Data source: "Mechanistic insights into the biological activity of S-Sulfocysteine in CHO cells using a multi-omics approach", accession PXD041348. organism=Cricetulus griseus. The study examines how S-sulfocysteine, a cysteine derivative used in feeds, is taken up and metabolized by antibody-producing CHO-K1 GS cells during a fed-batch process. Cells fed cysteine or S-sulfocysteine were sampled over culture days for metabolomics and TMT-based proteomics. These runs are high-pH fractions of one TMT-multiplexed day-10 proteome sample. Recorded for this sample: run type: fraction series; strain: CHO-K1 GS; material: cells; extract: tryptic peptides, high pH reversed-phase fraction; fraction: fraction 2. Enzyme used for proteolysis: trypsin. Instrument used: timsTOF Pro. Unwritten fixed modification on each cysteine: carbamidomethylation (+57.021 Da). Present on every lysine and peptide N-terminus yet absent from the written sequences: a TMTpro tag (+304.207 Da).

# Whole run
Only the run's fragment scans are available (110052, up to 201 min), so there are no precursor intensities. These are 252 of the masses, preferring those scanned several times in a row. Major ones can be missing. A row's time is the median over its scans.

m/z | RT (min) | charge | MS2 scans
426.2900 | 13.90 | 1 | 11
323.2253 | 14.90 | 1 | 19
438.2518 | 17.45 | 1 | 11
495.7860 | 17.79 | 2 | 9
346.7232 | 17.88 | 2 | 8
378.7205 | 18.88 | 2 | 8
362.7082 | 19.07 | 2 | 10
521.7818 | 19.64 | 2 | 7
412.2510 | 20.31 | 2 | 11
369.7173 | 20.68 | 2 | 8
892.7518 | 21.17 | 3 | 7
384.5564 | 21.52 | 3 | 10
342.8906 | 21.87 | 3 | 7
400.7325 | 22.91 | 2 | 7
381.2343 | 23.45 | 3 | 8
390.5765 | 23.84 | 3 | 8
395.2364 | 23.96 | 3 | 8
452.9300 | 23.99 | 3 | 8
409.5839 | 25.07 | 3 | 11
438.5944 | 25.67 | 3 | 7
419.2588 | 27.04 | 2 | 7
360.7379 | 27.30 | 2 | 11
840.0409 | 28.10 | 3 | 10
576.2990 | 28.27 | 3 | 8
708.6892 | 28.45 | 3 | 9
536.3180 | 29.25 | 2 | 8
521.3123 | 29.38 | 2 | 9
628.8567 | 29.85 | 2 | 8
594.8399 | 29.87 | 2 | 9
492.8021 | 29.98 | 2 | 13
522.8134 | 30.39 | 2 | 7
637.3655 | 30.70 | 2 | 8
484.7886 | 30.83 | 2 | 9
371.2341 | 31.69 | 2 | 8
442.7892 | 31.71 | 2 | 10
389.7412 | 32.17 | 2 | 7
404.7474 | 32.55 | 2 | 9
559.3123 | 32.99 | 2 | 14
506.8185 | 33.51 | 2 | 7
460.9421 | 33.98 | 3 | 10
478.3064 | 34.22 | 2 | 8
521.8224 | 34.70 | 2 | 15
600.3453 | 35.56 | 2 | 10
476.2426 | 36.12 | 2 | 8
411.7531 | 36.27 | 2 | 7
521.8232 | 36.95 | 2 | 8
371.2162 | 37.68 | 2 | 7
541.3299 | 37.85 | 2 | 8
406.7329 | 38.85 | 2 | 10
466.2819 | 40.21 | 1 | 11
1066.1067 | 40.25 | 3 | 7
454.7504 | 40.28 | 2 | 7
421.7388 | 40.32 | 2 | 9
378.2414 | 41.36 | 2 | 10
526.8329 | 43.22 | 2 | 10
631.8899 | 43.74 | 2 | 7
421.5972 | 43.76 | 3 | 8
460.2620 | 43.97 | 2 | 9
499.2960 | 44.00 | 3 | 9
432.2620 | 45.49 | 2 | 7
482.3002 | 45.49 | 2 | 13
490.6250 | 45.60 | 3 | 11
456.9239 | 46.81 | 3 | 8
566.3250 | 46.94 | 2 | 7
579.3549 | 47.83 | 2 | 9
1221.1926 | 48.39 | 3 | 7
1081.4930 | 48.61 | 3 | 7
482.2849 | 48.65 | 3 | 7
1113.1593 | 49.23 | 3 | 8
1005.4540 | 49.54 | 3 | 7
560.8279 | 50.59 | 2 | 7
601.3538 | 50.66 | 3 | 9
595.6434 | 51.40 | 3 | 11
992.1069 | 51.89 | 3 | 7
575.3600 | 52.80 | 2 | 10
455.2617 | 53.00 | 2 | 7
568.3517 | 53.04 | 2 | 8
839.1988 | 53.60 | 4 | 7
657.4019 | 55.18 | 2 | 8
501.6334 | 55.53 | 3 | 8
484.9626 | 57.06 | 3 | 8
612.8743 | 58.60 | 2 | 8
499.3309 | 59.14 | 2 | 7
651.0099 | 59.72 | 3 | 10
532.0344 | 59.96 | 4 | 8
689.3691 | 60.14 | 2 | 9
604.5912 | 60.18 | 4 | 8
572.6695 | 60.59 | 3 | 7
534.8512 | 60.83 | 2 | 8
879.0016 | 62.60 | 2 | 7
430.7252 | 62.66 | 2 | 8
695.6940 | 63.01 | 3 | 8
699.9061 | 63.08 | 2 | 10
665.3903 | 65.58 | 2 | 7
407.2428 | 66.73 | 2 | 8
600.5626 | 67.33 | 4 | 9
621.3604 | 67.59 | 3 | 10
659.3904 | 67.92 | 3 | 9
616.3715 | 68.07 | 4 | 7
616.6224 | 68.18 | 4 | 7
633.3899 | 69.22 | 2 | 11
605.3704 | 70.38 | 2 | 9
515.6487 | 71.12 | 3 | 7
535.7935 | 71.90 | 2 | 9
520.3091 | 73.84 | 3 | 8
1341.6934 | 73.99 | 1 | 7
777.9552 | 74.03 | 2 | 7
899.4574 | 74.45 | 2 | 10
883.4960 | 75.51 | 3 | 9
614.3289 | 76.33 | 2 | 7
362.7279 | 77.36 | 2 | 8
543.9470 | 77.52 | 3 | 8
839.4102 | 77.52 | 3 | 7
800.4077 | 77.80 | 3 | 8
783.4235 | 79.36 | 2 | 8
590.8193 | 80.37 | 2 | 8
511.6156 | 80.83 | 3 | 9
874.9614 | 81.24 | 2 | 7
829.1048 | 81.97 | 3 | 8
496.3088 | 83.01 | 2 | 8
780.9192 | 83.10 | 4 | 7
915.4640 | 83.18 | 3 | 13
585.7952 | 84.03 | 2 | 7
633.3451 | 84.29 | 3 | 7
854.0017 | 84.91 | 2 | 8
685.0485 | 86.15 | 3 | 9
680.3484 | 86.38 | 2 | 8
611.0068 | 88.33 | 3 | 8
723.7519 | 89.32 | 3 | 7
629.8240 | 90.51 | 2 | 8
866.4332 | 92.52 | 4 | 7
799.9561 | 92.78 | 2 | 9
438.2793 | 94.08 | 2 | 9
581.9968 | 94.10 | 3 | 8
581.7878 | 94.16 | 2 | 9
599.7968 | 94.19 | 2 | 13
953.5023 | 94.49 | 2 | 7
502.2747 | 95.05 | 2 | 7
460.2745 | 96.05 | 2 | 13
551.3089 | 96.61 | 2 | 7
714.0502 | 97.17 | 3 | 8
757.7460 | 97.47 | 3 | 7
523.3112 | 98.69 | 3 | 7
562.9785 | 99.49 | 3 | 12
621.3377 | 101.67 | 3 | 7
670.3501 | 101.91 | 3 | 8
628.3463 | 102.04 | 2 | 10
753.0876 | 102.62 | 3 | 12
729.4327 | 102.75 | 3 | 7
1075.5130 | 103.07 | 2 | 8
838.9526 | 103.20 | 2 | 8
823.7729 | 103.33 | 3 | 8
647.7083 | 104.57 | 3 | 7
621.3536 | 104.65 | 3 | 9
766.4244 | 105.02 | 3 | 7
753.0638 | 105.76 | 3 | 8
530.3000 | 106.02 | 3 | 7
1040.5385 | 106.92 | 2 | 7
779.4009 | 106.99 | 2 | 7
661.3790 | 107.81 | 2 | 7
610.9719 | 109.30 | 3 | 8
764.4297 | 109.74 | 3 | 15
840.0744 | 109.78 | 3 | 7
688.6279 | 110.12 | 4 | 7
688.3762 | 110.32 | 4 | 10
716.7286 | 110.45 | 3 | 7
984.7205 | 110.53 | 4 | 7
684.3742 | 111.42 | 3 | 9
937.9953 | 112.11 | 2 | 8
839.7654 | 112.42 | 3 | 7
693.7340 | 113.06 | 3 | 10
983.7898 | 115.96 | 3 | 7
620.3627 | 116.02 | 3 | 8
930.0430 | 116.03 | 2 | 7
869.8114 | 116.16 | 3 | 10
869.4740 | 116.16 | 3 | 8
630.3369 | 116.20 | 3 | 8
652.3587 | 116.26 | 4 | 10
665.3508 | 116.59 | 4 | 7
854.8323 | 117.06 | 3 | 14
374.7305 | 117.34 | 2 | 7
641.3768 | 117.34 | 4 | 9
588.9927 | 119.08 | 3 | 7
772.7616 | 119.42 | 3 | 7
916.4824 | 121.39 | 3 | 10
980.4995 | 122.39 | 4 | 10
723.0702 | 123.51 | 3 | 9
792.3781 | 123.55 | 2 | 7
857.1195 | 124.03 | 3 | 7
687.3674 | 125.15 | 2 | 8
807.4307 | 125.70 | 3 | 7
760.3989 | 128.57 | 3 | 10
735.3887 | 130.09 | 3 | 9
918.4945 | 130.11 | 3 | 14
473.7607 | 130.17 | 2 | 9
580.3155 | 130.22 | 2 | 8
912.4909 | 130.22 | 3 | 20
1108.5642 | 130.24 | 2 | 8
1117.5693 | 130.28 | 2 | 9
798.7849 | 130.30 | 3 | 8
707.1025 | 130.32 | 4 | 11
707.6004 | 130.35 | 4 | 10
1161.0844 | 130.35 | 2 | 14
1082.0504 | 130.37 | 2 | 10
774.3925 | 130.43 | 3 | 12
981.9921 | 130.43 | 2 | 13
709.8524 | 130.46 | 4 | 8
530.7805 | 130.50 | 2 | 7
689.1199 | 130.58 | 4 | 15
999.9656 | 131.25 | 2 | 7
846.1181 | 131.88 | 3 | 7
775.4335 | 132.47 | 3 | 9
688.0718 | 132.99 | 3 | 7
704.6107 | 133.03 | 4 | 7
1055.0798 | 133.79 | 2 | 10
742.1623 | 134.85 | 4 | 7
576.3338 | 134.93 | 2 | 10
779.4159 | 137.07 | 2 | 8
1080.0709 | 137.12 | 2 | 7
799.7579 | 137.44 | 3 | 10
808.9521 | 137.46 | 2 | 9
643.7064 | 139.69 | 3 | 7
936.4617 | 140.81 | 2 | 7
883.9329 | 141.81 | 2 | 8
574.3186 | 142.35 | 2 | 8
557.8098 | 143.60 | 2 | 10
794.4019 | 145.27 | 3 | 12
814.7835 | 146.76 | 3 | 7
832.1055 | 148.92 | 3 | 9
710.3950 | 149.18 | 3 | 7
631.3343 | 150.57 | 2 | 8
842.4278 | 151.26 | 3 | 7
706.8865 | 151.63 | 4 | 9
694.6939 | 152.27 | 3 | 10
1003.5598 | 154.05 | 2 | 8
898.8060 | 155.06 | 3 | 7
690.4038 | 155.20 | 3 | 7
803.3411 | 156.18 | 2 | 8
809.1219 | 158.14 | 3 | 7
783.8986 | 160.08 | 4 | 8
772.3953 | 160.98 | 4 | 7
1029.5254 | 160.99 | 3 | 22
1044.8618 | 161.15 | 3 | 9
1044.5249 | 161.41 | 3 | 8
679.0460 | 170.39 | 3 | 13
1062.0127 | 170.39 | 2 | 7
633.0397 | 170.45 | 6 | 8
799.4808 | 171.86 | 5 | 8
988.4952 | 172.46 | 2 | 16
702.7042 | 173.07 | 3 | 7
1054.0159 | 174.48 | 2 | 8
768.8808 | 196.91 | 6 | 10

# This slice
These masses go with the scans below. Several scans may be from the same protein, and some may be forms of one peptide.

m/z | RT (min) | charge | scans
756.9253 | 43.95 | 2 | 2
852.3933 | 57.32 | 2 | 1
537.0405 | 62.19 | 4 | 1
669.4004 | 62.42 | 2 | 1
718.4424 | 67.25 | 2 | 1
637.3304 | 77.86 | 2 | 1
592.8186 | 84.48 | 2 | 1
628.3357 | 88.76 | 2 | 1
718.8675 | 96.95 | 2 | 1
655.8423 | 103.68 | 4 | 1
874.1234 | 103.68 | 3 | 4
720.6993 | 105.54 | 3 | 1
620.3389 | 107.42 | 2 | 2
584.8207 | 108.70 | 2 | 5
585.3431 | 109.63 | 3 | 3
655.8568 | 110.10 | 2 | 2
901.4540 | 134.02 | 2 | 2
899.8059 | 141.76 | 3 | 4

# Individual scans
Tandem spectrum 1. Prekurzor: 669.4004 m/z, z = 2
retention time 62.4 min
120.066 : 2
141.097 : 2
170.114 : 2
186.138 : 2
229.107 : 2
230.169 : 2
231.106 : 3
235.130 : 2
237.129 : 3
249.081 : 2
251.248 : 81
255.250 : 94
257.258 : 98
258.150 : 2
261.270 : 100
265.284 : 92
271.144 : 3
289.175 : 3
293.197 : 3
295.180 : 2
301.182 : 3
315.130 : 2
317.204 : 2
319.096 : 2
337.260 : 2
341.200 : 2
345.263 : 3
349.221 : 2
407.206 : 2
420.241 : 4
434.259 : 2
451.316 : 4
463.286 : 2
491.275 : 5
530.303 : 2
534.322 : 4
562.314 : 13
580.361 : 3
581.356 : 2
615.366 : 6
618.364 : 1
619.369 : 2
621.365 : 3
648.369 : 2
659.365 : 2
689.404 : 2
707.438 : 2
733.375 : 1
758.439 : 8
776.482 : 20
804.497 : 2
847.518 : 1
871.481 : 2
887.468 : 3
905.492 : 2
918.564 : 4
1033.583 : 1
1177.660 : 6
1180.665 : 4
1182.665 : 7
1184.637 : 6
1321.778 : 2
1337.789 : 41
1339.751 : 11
Best match: DAAPVEK (prob. 0.90)
Source protein: Anaphase-promoting complex subunit 1 (Anapc1, A0A8C2N0R8)
Fragment ions:
- precursor, 1337.789
- y4, 776.482
- b3, 562.314
- b5, 758.439
- b2, 491.275
- y6, 918.564
- b1, 420.241
- a3, 534.322
- y1, 451.316
- b6, 887.468
- y2, 580.361
- b4, 659.365
- a2, 463.286
- y5, 847.518

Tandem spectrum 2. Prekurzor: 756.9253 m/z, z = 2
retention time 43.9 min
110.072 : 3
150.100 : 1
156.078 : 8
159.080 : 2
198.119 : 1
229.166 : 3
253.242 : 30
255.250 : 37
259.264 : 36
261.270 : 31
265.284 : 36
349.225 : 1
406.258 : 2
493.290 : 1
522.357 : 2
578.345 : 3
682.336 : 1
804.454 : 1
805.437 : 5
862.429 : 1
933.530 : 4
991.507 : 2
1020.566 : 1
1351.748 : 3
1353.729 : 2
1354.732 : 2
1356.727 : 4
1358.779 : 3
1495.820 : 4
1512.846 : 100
Best match: TSSPQGEAK (prob. 0.90)
Source protein: F-box-like/WD repeat-containing protein TBL1X (H671_xg20387, A0A061HY04)
Fragment ions:
- precursor, 1512.846
- b5, 805.437
- y6, 933.530
- b1, 406.258
- y2, 522.357
- b7, 991.507
- b2, 493.290
- y7, 1020.566

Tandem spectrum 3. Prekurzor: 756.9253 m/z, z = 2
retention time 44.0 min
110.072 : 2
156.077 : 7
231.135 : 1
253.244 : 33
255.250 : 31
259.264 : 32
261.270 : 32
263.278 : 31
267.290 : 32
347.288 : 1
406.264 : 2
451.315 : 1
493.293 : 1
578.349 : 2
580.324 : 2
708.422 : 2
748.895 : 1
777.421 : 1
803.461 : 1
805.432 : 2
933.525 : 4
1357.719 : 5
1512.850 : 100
The same precursor as scan 2 and at about the same time. Recurring here: scan 2's b1, b2, b5 and y6.
Best match: TSSPQGEAK (prob. 0.90)
Source protein: F-box-like/WD repeat-containing protein TBL1X (H671_xg20387, A0A061HY04)
Fragment ions:
- precursor, 1512.850
- y6, 933.525
- b3, 580.324
- y4, 708.422
- b1, 406.264
- b5, 805.432
- b2, 493.293
- y1, 451.315

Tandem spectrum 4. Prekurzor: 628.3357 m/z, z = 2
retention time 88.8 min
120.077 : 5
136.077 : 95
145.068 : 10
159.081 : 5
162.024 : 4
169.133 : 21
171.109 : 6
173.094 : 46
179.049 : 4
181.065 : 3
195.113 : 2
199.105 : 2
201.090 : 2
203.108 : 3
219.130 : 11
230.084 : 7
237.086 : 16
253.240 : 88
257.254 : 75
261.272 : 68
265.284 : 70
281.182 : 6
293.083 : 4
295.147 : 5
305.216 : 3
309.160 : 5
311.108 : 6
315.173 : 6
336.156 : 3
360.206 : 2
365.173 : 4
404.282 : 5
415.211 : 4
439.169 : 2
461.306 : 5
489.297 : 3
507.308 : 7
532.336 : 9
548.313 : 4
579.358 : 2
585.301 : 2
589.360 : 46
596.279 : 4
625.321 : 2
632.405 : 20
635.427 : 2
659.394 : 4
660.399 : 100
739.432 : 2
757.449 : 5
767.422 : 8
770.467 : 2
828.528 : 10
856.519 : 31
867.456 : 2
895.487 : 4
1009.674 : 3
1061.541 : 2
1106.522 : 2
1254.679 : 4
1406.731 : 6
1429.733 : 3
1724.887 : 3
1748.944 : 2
Best match: VGAGAPVYM[Oxidation]A (prob. 0.99)
Source protein: Histone H3 (I79_004539, G3H2T7)
Fragment ions:
- b5, 660.399
- Imm-Y, 136.077
- b4, 589.360
- b7, 856.519
- a5, 632.405
- y2, 237.086
- a7, 828.528
- b3, 532.336
- b2, 461.306
- b1, 404.282
- b6, 757.449
- y5, 596.279
- y3-64, 336.156
- whole tag, 305.216
- b6-18, 739.432

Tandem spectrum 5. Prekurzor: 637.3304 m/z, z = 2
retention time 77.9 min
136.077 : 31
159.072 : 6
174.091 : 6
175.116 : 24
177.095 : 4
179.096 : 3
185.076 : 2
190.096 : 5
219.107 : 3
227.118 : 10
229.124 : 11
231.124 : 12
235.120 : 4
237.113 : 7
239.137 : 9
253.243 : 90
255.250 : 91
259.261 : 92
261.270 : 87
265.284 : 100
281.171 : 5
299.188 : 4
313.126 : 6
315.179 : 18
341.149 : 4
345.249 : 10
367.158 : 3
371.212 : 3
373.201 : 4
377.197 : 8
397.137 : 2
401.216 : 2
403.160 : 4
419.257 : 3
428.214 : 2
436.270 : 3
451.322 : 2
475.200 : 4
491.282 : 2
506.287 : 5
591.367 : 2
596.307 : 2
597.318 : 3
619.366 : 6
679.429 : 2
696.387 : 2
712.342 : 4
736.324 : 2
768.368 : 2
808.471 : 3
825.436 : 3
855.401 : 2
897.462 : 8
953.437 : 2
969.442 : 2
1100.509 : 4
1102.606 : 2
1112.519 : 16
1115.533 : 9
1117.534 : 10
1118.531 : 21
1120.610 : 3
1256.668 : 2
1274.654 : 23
Best match: NSLYDMAR (prob. 0.90)
Source protein: RNA binding motif protein 4 (H671_3g10081, G3I4K9)
Fragment ions:
- Imm-Y, 136.077
- y1, 175.116
- y3, 377.197
- b5, 897.462
- b3, 619.366
- b2, 506.287
- y4-17, 475.200
- b1, 419.257
- y6, 768.368
- y7, 855.401

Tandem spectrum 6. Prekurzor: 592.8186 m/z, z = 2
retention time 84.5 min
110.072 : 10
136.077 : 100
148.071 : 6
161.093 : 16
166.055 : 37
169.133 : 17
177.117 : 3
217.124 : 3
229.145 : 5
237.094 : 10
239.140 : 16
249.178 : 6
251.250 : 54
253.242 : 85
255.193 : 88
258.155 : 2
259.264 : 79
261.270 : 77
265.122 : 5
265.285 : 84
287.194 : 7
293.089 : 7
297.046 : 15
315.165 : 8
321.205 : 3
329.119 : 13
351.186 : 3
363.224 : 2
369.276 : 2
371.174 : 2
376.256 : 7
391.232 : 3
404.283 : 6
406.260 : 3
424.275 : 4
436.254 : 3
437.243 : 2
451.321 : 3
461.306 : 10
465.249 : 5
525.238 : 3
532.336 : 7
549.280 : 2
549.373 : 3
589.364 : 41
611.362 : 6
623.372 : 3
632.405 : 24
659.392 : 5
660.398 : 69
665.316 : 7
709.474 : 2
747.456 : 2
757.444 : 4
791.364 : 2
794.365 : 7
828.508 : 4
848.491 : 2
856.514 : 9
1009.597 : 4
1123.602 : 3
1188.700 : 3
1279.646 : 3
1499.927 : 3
Relative to scan 4, this peptide measures about 71.03 Da lighter. Shared peaks include scan 4's b1, b2, b3, b4, b5, b6 and b7. Moved by the same mass: scan 4's y2 to 166.055 (y1 here), y5 to 525.238 (y4 here).
Best match: VGAGAPVYM[Oxidation] (prob. 0.99)
Source protein: Histone H3 (I79_004539, G3H2T7)
Fragment ions:
- Imm-Y, 136.077
- b5, 660.398
- b4, 589.364
- y1, 166.055
- a5, 632.405
- y2, 329.119
- b2, 461.306
- b7, 856.514
- b3, 532.336
- b1, 404.283
- b6, 757.444
- y4, 525.238

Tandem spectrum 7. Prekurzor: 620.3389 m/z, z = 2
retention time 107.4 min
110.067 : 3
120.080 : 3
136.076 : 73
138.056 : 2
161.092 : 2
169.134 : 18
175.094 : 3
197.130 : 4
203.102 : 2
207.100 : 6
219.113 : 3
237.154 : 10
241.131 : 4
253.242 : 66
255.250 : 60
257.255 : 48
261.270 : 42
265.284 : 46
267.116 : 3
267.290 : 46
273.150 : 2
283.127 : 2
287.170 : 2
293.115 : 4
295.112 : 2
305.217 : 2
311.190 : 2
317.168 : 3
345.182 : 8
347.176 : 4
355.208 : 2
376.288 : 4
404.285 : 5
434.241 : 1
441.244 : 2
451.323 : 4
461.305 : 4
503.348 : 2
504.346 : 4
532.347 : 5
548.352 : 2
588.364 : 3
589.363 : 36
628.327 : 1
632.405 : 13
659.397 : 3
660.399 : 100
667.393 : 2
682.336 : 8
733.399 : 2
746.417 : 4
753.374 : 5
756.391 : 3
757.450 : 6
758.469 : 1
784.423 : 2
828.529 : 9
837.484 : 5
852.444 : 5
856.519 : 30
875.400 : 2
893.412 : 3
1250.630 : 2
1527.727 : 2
Compared with scan 4, this peptide measures about 15.99 Da lighter. Recurring here: that scan's b1, b2, b3, b4, b5, b6 and b7.
Best match: VGAGAPVYMA (prob. 0.98)
Source protein: Histone H3 (I79_004539, G3H2T7)
Fragment ions:
- b5, 660.399
- Imm-Y, 136.076
- b4, 589.363
- b7, 856.519
- a5, 632.405
- a7, 828.529
- b6, 757.450
- b3, 532.347
- b1, 404.285
- a1, 376.288
- b2, 461.305
- a3, 504.346
- whole tag, 305.217

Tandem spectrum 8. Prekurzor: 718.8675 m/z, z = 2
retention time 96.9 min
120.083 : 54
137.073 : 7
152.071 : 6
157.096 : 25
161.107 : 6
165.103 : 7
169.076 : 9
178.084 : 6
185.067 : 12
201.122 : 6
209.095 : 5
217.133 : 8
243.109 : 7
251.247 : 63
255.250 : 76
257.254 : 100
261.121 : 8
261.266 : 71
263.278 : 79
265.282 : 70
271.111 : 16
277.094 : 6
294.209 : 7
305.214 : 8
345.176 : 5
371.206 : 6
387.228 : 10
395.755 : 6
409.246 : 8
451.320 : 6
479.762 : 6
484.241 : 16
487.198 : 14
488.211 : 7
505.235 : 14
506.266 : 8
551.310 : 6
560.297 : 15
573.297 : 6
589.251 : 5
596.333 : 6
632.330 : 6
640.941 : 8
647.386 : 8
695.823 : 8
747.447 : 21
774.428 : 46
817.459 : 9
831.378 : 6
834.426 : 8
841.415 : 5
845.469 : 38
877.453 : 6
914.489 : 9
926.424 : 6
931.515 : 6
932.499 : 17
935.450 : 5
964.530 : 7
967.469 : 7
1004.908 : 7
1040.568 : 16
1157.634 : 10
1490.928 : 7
Best match: GESPVASPFQN (prob. 0.60); or anything else (prob. 0.40)
Source protein: Anaphase-promoting complex subunit 1 (Anapc1, A0A8C2N0R8), if the peptide is right
Fragment ions:
- Imm-F, 120.083
- b5, 774.428
- b6, 845.469
- b7, 932.499
- b3-18, 560.297
- y4, 505.235
- b7-18, 914.489
- y2, 261.121
- whole tag, 305.214
- y2-18, 243.109
- y4-17, 488.211
- y8-18, 841.415

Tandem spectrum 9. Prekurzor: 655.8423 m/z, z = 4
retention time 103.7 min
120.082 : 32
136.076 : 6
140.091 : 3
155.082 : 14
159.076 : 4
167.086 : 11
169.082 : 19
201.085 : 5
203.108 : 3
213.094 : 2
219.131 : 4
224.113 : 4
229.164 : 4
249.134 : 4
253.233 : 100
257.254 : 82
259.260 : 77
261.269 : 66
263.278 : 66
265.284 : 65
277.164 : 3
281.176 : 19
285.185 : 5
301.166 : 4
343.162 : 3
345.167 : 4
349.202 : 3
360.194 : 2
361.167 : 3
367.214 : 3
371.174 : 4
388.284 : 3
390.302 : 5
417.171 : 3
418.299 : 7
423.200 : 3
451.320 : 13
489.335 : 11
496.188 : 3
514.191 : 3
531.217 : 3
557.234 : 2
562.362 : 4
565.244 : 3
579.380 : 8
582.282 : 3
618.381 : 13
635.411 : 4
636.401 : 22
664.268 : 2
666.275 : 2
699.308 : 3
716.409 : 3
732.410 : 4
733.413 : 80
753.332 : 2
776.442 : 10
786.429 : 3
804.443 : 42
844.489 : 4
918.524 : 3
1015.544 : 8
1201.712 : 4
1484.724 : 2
Best match: LAEDAPNFDGPAAEGQPGQK (prob. 0.99)
Source protein: Eukaryotic translation initiation factor 4 gamma 2 (Eif4g2, A0A9J7FQD8)
Fragment ions:
- b4, 733.413
- b5, 804.443
- Imm-F, 120.082
- y3, 636.401
- b3, 618.381
- y1, 451.320
- b2, 489.335
- y2, 579.380
- b7, 1015.544
- b1, 418.299
- a1, 390.302
- y5-17, 844.489
- b5-18, 786.429
- internal-PNFDG, 531.217
- y6, 918.524
- b12-18, 1484.724

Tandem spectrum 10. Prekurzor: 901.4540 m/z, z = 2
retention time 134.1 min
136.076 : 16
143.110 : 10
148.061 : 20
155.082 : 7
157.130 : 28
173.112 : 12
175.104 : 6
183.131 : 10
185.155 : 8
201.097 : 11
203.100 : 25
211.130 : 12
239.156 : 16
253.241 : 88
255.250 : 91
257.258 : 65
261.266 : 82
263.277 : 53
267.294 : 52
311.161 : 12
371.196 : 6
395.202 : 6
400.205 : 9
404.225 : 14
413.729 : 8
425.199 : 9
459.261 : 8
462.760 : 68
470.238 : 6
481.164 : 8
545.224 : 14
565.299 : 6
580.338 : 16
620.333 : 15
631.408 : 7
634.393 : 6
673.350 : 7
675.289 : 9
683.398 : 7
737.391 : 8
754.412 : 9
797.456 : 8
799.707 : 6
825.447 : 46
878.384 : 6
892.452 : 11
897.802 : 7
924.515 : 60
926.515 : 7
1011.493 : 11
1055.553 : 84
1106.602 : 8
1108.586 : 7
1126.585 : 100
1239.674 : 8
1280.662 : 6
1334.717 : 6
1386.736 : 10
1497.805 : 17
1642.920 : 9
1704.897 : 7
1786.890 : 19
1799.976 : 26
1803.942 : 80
Best match: FQSSAVMALQEASE (prob. 0.99)
Source protein: Histone H3 (I79_004539, G3H2T7)
Fragment ions:
- b8, 1126.585
- b7, 1055.553
- b6, 924.515
- b5, 825.447
- y1, 148.061
- b2, 580.338
- y5-18, 545.224
- precursor-18^2, 892.452
- b4, 754.412
- b4-17, 737.391
- b9, 1239.674
- b8-18, 1108.586
- y8, 878.384
- internal-LQE, 371.196

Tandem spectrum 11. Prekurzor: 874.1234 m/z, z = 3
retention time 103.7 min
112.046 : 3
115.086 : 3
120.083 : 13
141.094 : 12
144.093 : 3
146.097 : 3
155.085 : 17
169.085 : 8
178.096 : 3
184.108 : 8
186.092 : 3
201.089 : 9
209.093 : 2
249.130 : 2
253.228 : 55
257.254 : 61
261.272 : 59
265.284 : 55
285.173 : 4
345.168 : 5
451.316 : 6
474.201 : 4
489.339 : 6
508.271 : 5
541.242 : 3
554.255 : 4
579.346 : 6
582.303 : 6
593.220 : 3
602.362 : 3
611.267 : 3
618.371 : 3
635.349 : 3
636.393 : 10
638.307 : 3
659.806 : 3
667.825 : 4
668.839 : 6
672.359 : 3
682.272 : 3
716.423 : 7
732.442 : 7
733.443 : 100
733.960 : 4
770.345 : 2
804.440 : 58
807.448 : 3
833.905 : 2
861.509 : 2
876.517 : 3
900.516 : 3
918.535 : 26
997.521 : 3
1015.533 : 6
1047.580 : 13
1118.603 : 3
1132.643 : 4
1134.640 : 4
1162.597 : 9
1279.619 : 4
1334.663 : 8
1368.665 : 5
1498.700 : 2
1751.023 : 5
The same neutral mass as scan 9, at another charge and at about the same time. Shared peaks include scan 9's b2, b3, b5, b7, y1, y3 and y6.
Best match: LAEDAPNFDGPAAEGQPGQK (prob. 0.99)
Source protein: Eukaryotic translation initiation factor 4 gamma 2 (Eif4g2, A0A9J7FQD8)
Fragment ions:
- y4, 733.443
- b5, 804.440
- y6, 918.535
- Imm-F, 120.083
- y7, 1047.580
- y3, 636.393
- b8, 1162.597
- b10, 1334.663
- y4-17, 716.423
- y1, 451.316
- b7, 1015.533
- b2, 489.339
- internal-PAAEGQ, 554.255
- y10-17^2, 635.349
- b3, 618.371
- y11^2, 672.359
- y8, 1118.603
- b7-18, 997.521
- y5, 861.509

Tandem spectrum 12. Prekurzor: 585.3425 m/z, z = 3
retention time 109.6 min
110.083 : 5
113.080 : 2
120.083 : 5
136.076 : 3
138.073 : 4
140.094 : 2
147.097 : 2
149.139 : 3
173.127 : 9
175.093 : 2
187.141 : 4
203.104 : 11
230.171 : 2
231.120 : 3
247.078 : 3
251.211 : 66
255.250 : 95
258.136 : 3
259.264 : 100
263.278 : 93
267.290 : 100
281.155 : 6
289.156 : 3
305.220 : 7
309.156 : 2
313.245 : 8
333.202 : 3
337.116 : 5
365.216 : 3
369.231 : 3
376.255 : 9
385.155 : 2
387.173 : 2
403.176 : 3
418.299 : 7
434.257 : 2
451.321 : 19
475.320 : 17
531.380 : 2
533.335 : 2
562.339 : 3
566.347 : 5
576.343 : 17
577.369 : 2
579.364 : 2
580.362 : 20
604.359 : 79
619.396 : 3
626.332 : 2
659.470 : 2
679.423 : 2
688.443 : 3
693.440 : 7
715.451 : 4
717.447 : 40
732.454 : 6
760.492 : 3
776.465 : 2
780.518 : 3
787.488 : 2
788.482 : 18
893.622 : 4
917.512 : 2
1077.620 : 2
Best match: AVELAEGSLEK (prob. 0.99)
Source protein: T-complex protein 11-like protein 1 (I79_003021, G3GYX3)
Fragment ions:
- b3, 604.359
- b4, 717.447
- y2, 580.362
- y1, 451.321
- b5, 788.482
- b2, 475.320
- b1, 376.255
- y3, 693.440
- a5, 760.492
- b6, 917.512

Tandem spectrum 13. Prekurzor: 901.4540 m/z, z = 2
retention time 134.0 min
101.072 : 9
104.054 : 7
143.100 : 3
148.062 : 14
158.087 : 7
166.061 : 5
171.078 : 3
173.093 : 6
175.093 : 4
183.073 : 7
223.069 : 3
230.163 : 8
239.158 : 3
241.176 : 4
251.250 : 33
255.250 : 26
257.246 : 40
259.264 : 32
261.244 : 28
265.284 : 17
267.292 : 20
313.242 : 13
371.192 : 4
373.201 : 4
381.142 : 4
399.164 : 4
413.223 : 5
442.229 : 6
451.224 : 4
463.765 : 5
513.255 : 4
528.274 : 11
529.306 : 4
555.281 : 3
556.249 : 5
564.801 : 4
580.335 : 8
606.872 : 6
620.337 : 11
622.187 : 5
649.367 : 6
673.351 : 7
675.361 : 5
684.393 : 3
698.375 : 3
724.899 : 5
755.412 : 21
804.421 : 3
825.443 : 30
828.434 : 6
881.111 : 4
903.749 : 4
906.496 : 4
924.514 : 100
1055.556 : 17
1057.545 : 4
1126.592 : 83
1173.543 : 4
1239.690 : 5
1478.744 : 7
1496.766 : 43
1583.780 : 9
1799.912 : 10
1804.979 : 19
Same precursor as scan 10 and at about the same time. Recurring here: scan 10's b2, b5, b6, b7, b8, b9 and y1.
Best match: FQSSAVMALQEASE (prob. 0.99)
Source protein: Histone H3 (I79_004539, G3H2T7)
Fragment ions:
- b6, 924.514
- b8, 1126.592
- b11, 1496.766
- b5, 825.443
- b7, 1055.556
- y1, 148.062
- Imm-Q, 101.072
- b2, 580.335
- b11-18, 1478.744
- Imm-M, 104.054
- internal-ALQE, 442.229
- b3-18, 649.367
- b9, 1239.690
- b6-18, 906.496
- internal-LQE, 371.192

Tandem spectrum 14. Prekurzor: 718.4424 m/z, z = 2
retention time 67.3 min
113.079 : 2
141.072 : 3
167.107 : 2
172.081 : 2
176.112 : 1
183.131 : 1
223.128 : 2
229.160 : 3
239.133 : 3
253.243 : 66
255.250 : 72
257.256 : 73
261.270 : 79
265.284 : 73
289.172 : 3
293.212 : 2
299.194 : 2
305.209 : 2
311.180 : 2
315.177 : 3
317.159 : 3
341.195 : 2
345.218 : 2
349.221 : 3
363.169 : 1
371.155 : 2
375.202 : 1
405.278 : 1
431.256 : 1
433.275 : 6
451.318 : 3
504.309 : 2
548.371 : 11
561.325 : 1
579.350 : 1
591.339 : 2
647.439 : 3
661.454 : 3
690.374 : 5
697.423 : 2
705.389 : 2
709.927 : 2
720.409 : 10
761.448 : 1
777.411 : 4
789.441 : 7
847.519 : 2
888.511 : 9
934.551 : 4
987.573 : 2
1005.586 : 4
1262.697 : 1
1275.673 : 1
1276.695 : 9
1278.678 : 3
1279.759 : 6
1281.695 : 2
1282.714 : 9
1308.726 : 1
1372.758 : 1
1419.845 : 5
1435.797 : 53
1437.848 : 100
Best match: QQEVVPK (prob. 0.90)
Source protein: T-complex protein 11-like protein 1 (I79_003021, G3GYX3)
Fragment ions:
- y2, 548.371
- b5, 888.511
- b4, 789.441
- b1, 433.275
- b3, 690.374
- y3, 647.439
- y1, 451.318
- precursor-17^2, 709.927
- a4, 761.448
- b2, 561.325
- a1, 405.278

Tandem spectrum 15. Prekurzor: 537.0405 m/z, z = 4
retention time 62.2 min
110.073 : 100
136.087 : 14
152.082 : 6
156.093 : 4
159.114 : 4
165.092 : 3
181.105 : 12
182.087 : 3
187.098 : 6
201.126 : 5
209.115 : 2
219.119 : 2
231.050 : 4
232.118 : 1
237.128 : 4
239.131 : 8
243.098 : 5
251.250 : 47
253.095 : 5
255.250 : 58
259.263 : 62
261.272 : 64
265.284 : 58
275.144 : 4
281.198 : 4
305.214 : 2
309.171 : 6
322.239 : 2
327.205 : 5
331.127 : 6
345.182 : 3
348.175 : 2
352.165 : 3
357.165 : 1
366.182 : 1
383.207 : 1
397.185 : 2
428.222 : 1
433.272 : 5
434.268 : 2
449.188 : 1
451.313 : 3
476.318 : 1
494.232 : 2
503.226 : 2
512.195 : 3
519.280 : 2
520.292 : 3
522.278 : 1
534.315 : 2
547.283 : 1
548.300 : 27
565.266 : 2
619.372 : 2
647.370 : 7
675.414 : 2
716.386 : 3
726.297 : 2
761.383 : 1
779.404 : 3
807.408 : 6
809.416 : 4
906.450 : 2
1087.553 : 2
Best match: QDVCVHDLQAHSK (prob. 0.98)
Source protein: F-box-like/WD repeat-containing protein TBL1X (H671_xg20387, A0A061HY04)
Fragment ions:
- Imm-H, 110.073
- b2, 548.300
- b3, 647.370
- b4, 807.408
- b1, 433.272
- y1, 451.313
- internal-CVHD, 512.195
- a4, 779.404
- whole tag, 305.214
- b5, 906.450
- internal-HDLQ, 494.232
- y3, 675.414
- a3, 619.372

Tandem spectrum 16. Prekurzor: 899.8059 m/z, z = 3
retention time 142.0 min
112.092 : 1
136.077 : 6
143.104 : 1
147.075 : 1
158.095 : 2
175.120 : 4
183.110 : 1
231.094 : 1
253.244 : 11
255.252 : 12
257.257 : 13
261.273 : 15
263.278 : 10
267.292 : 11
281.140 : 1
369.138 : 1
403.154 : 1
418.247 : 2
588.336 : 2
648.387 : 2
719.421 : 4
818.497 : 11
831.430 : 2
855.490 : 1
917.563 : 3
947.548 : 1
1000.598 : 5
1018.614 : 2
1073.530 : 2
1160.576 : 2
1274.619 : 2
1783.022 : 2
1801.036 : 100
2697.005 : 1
Best match: LTEAVVTEYLNSGNANEAVSGVR (prob. 0.99)
Source protein: Eukaryotic translation initiation factor 4 gamma 2 (Eif4g2, A0A9J7FQD8)
Fragment ions:
- b5, 818.497
- Imm-Y, 136.077
- b7-18, 1000.598
- y1, 175.120
- b4, 719.421
- b6, 917.563
- y1-17, 158.095
- y6, 588.336
- y8, 831.430
- b3, 648.387
- y12, 1160.576
- y4, 418.247
- b7, 1018.614
- y11, 1073.530
- y13, 1274.619

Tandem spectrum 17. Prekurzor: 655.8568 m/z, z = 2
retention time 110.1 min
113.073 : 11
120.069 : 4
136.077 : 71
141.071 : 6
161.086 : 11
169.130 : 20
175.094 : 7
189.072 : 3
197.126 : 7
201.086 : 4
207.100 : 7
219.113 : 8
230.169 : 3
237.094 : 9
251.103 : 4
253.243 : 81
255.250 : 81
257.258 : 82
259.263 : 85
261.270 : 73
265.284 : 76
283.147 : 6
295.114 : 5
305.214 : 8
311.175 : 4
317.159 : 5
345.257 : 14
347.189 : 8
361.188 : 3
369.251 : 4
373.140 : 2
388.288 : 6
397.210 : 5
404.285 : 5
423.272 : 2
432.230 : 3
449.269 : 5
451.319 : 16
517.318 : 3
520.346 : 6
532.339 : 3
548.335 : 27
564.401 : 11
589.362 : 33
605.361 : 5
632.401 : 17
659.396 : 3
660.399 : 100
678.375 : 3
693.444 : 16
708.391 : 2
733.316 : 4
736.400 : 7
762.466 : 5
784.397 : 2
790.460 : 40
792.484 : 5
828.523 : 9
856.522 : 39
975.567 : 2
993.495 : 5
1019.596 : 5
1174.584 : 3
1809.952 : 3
Against scan 7, this peptide measures about 71.04 Da heavier. Recurring here: scan 7's b1, b3, b4, b5 and b7.
Best match: VGAGAPVYMAA (prob. 0.98)
Source protein: Histone H3 (I79_004539, G3H2T7)
Fragment ions:
- b5, 660.399
- Imm-Y, 136.077
- b7, 856.522
- b4, 589.362
- a5, 632.401
- a7, 828.523
- whole tag, 305.214
- b8, 1019.596
- b1, 404.285
- b3, 532.339

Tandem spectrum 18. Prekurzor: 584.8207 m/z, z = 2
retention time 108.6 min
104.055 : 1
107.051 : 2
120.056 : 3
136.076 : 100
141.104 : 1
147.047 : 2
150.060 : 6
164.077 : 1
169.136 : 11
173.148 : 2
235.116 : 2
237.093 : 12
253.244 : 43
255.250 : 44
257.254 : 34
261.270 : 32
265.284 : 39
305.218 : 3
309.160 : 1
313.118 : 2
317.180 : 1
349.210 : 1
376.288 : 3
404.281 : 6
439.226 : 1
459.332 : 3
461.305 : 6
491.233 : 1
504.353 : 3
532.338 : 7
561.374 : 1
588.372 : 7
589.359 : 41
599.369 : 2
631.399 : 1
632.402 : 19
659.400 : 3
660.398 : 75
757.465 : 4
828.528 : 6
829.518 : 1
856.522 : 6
Against scan 6, this peptide measures about 16.00 Da lighter. Shared peaks include scan 6's b1, b2, b3, b4, b5 and b7. Shifted by that mass: scan 6's y1 to 150.060, y2 to 313.118.
Best match: VGAGAPVYM (prob. 0.99)
Source protein: Histone H3 (I79_004539, G3H2T7)
Fragment ions:
- Imm-Y, 136.076
- b5, 660.398
- b4, 589.359
- a5, 632.402
- b3, 532.338
- b7, 856.522
- y1, 150.060
- b2, 461.305
- a7, 828.528
- b1, 404.281
- b6, 757.465
- a3, 504.353
- a1, 376.288
- y2, 313.118
- Imm-M, 104.055
- y4-18, 491.233

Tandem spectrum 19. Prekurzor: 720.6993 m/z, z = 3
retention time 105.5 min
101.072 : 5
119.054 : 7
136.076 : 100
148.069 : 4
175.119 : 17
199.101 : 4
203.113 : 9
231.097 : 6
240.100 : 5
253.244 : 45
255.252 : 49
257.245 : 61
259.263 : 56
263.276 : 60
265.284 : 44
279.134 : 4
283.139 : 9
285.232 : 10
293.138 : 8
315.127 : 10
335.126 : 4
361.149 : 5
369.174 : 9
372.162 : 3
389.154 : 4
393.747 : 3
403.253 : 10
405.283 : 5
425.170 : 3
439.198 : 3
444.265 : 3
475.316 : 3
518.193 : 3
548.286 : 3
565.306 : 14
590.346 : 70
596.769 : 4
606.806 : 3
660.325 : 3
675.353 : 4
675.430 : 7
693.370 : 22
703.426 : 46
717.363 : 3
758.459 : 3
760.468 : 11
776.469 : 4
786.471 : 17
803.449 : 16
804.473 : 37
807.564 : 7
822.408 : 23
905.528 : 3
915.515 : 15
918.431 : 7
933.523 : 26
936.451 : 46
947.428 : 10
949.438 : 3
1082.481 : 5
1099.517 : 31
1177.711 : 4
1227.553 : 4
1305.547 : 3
Best match: VADLTEQYNEQYGAVR (prob. 0.99)
Source protein: RNA binding motif protein 4 (H671_3g10081, G3I4K9)
Fragment ions:
- Imm-Y, 136.076
- b3, 590.346
- b4, 703.426
- y8, 936.451
- b5, 804.473
- y9, 1099.517
- b6, 933.523
- y7, 822.408
- y6, 693.370
- b5-18, 786.471
- y1, 175.119
- b6-18, 915.515
- y5, 565.306
- y8-18, 918.431
- a4, 675.430
- internal-TE, 231.097
- y9-17, 1082.481
- Imm-Q, 101.072
- y10, 1227.553
- b2, 475.316
- a6, 905.528
- y5-17, 548.286

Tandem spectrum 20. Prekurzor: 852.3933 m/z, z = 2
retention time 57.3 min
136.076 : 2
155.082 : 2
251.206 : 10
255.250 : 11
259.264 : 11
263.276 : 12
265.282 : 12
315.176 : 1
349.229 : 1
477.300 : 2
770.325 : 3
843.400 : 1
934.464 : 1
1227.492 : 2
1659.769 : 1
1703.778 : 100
Best match: TAPGMGDQSGCYR (prob. 0.60); or anything else (prob. 0.40)
Source protein: RNA binding motif protein 4 (H671_3g10081, G3I4K9), if the peptide is right
Fragment ions:
- precursor, 1703.778
- y6, 770.325
- y11, 1227.492
- Imm-Y, 136.076
- b2, 477.300
- b7, 934.464
- precursor-18^2, 843.400

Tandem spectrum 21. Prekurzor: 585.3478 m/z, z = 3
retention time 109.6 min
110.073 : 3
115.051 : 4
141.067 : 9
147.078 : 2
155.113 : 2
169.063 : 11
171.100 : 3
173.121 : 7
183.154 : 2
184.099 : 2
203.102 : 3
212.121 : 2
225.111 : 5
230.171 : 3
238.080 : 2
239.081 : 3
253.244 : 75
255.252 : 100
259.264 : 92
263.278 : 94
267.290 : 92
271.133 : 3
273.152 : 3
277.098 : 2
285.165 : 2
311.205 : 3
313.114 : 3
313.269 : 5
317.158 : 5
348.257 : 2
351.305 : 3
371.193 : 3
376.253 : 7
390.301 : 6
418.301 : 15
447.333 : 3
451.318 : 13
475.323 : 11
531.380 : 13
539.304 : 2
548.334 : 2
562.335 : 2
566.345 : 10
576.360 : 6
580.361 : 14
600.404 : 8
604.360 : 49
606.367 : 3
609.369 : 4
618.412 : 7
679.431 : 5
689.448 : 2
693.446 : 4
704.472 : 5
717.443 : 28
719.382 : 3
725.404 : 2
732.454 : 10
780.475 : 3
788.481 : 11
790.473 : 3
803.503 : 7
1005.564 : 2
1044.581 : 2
Same precursor as scan 12 and at about the same time. Recurring here: that scan's b1, b2, b3, b4, b5, y1, y2 and y3.
Best match: AVELAEGSLEK (prob. 0.99)
Source protein: T-complex protein 11-like protein 1 (I79_003021, G3GYX3)
Fragment ions:
- b3, 604.360
- b4, 717.443
- y2, 580.361
- y1, 451.318
- b5, 788.481
- b2, 475.323
- b1, 376.253
- a3, 576.360
- y3, 693.446
- y4, 780.475
- a4, 689.448
- a1, 348.257

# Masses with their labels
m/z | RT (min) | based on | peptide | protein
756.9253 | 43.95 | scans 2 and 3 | TSSPQGEAK | F-box-like/WD repeat-containing protein TBL1X (A0A061HY04)
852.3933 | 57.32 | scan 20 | TAPGMGDQSGCYR (uncertain) | RNA binding motif protein 4 (G3I4K9), if the peptide is right
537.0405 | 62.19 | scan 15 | QDVCVHDLQAHSK | F-box-like/WD repeat-containing protein TBL1X (A0A061HY04)
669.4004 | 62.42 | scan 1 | DAAPVEK | Anapc1
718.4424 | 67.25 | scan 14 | QQEVVPK | T-complex protein 11-like protein 1 (G3GYX3)
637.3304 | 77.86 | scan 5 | NSLYDMAR | RNA binding motif protein 4 (G3I4K9)
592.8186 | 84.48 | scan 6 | VGAGAPVYM[Oxidation] | Histone H3 (G3H2T7)
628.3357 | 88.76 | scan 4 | VGAGAPVYM[Oxidation]A | Histone H3 (G3H2T7)
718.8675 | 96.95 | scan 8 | GESPVASPFQN (uncertain) | Anapc1, if the peptide is right
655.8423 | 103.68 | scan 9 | LAEDAPNFDGPAAEGQPGQK | Eif4g2
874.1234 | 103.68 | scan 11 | LAEDAPNFDGPAAEGQPGQK | Eif4g2
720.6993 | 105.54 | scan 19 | VADLTEQYNEQYGAVR | RNA binding motif protein 4 (G3I4K9)
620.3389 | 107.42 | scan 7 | VGAGAPVYMA | Histone H3 (G3H2T7)
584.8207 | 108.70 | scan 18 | VGAGAPVYM | Histone H3 (G3H2T7)
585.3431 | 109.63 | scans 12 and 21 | AVELAEGSLEK | T-complex protein 11-like protein 1 (G3GYX3)
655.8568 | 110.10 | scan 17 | VGAGAPVYMAA | Histone H3 (G3H2T7)
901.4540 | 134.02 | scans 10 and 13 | FQSSAVMALQEASE | Histone H3 (G3H2T7)
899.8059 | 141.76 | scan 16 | LTEAVVTEYLNSGNANEAVSGVR | Eif4g2

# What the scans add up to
- Scans 2, 3 and 15: 2 peptides of F-box-like/WD repeat-containing protein TBL1X (H671_xg20387, A0A061HY04). These scans cover residues 74-82 and 476-488 of its 628 residues.
- Scans 4, 6, 7, 10, 13, 17 and 18: 4 peptides of Histone H3 (I79_004539, G3H2T7). These scans cover residues 44-54 and 216-229 of its 267 residues.
- Scans 5 and 19: 2 peptides of RNA binding motif protein 4 (H671_3g10081, G3I4K9). These scans cover residues 183-198 and 338-345 of its 360 residues. Scan 20 may belong here too.
- Scans 9, 11 and 16: 2 peptides of Eukaryotic translation initiation factor 4 gamma 2 (Eif4g2, A0A9J7FQD8). These scans cover residues 175-194 and 582-604 of its 942 residues.
- Scans 12, 14 and 21: 2 peptides of T-complex protein 11-like protein 1 (I79_003021, G3GYX3). These scans cover residues 226-232 and 369-379 of its 786 residues.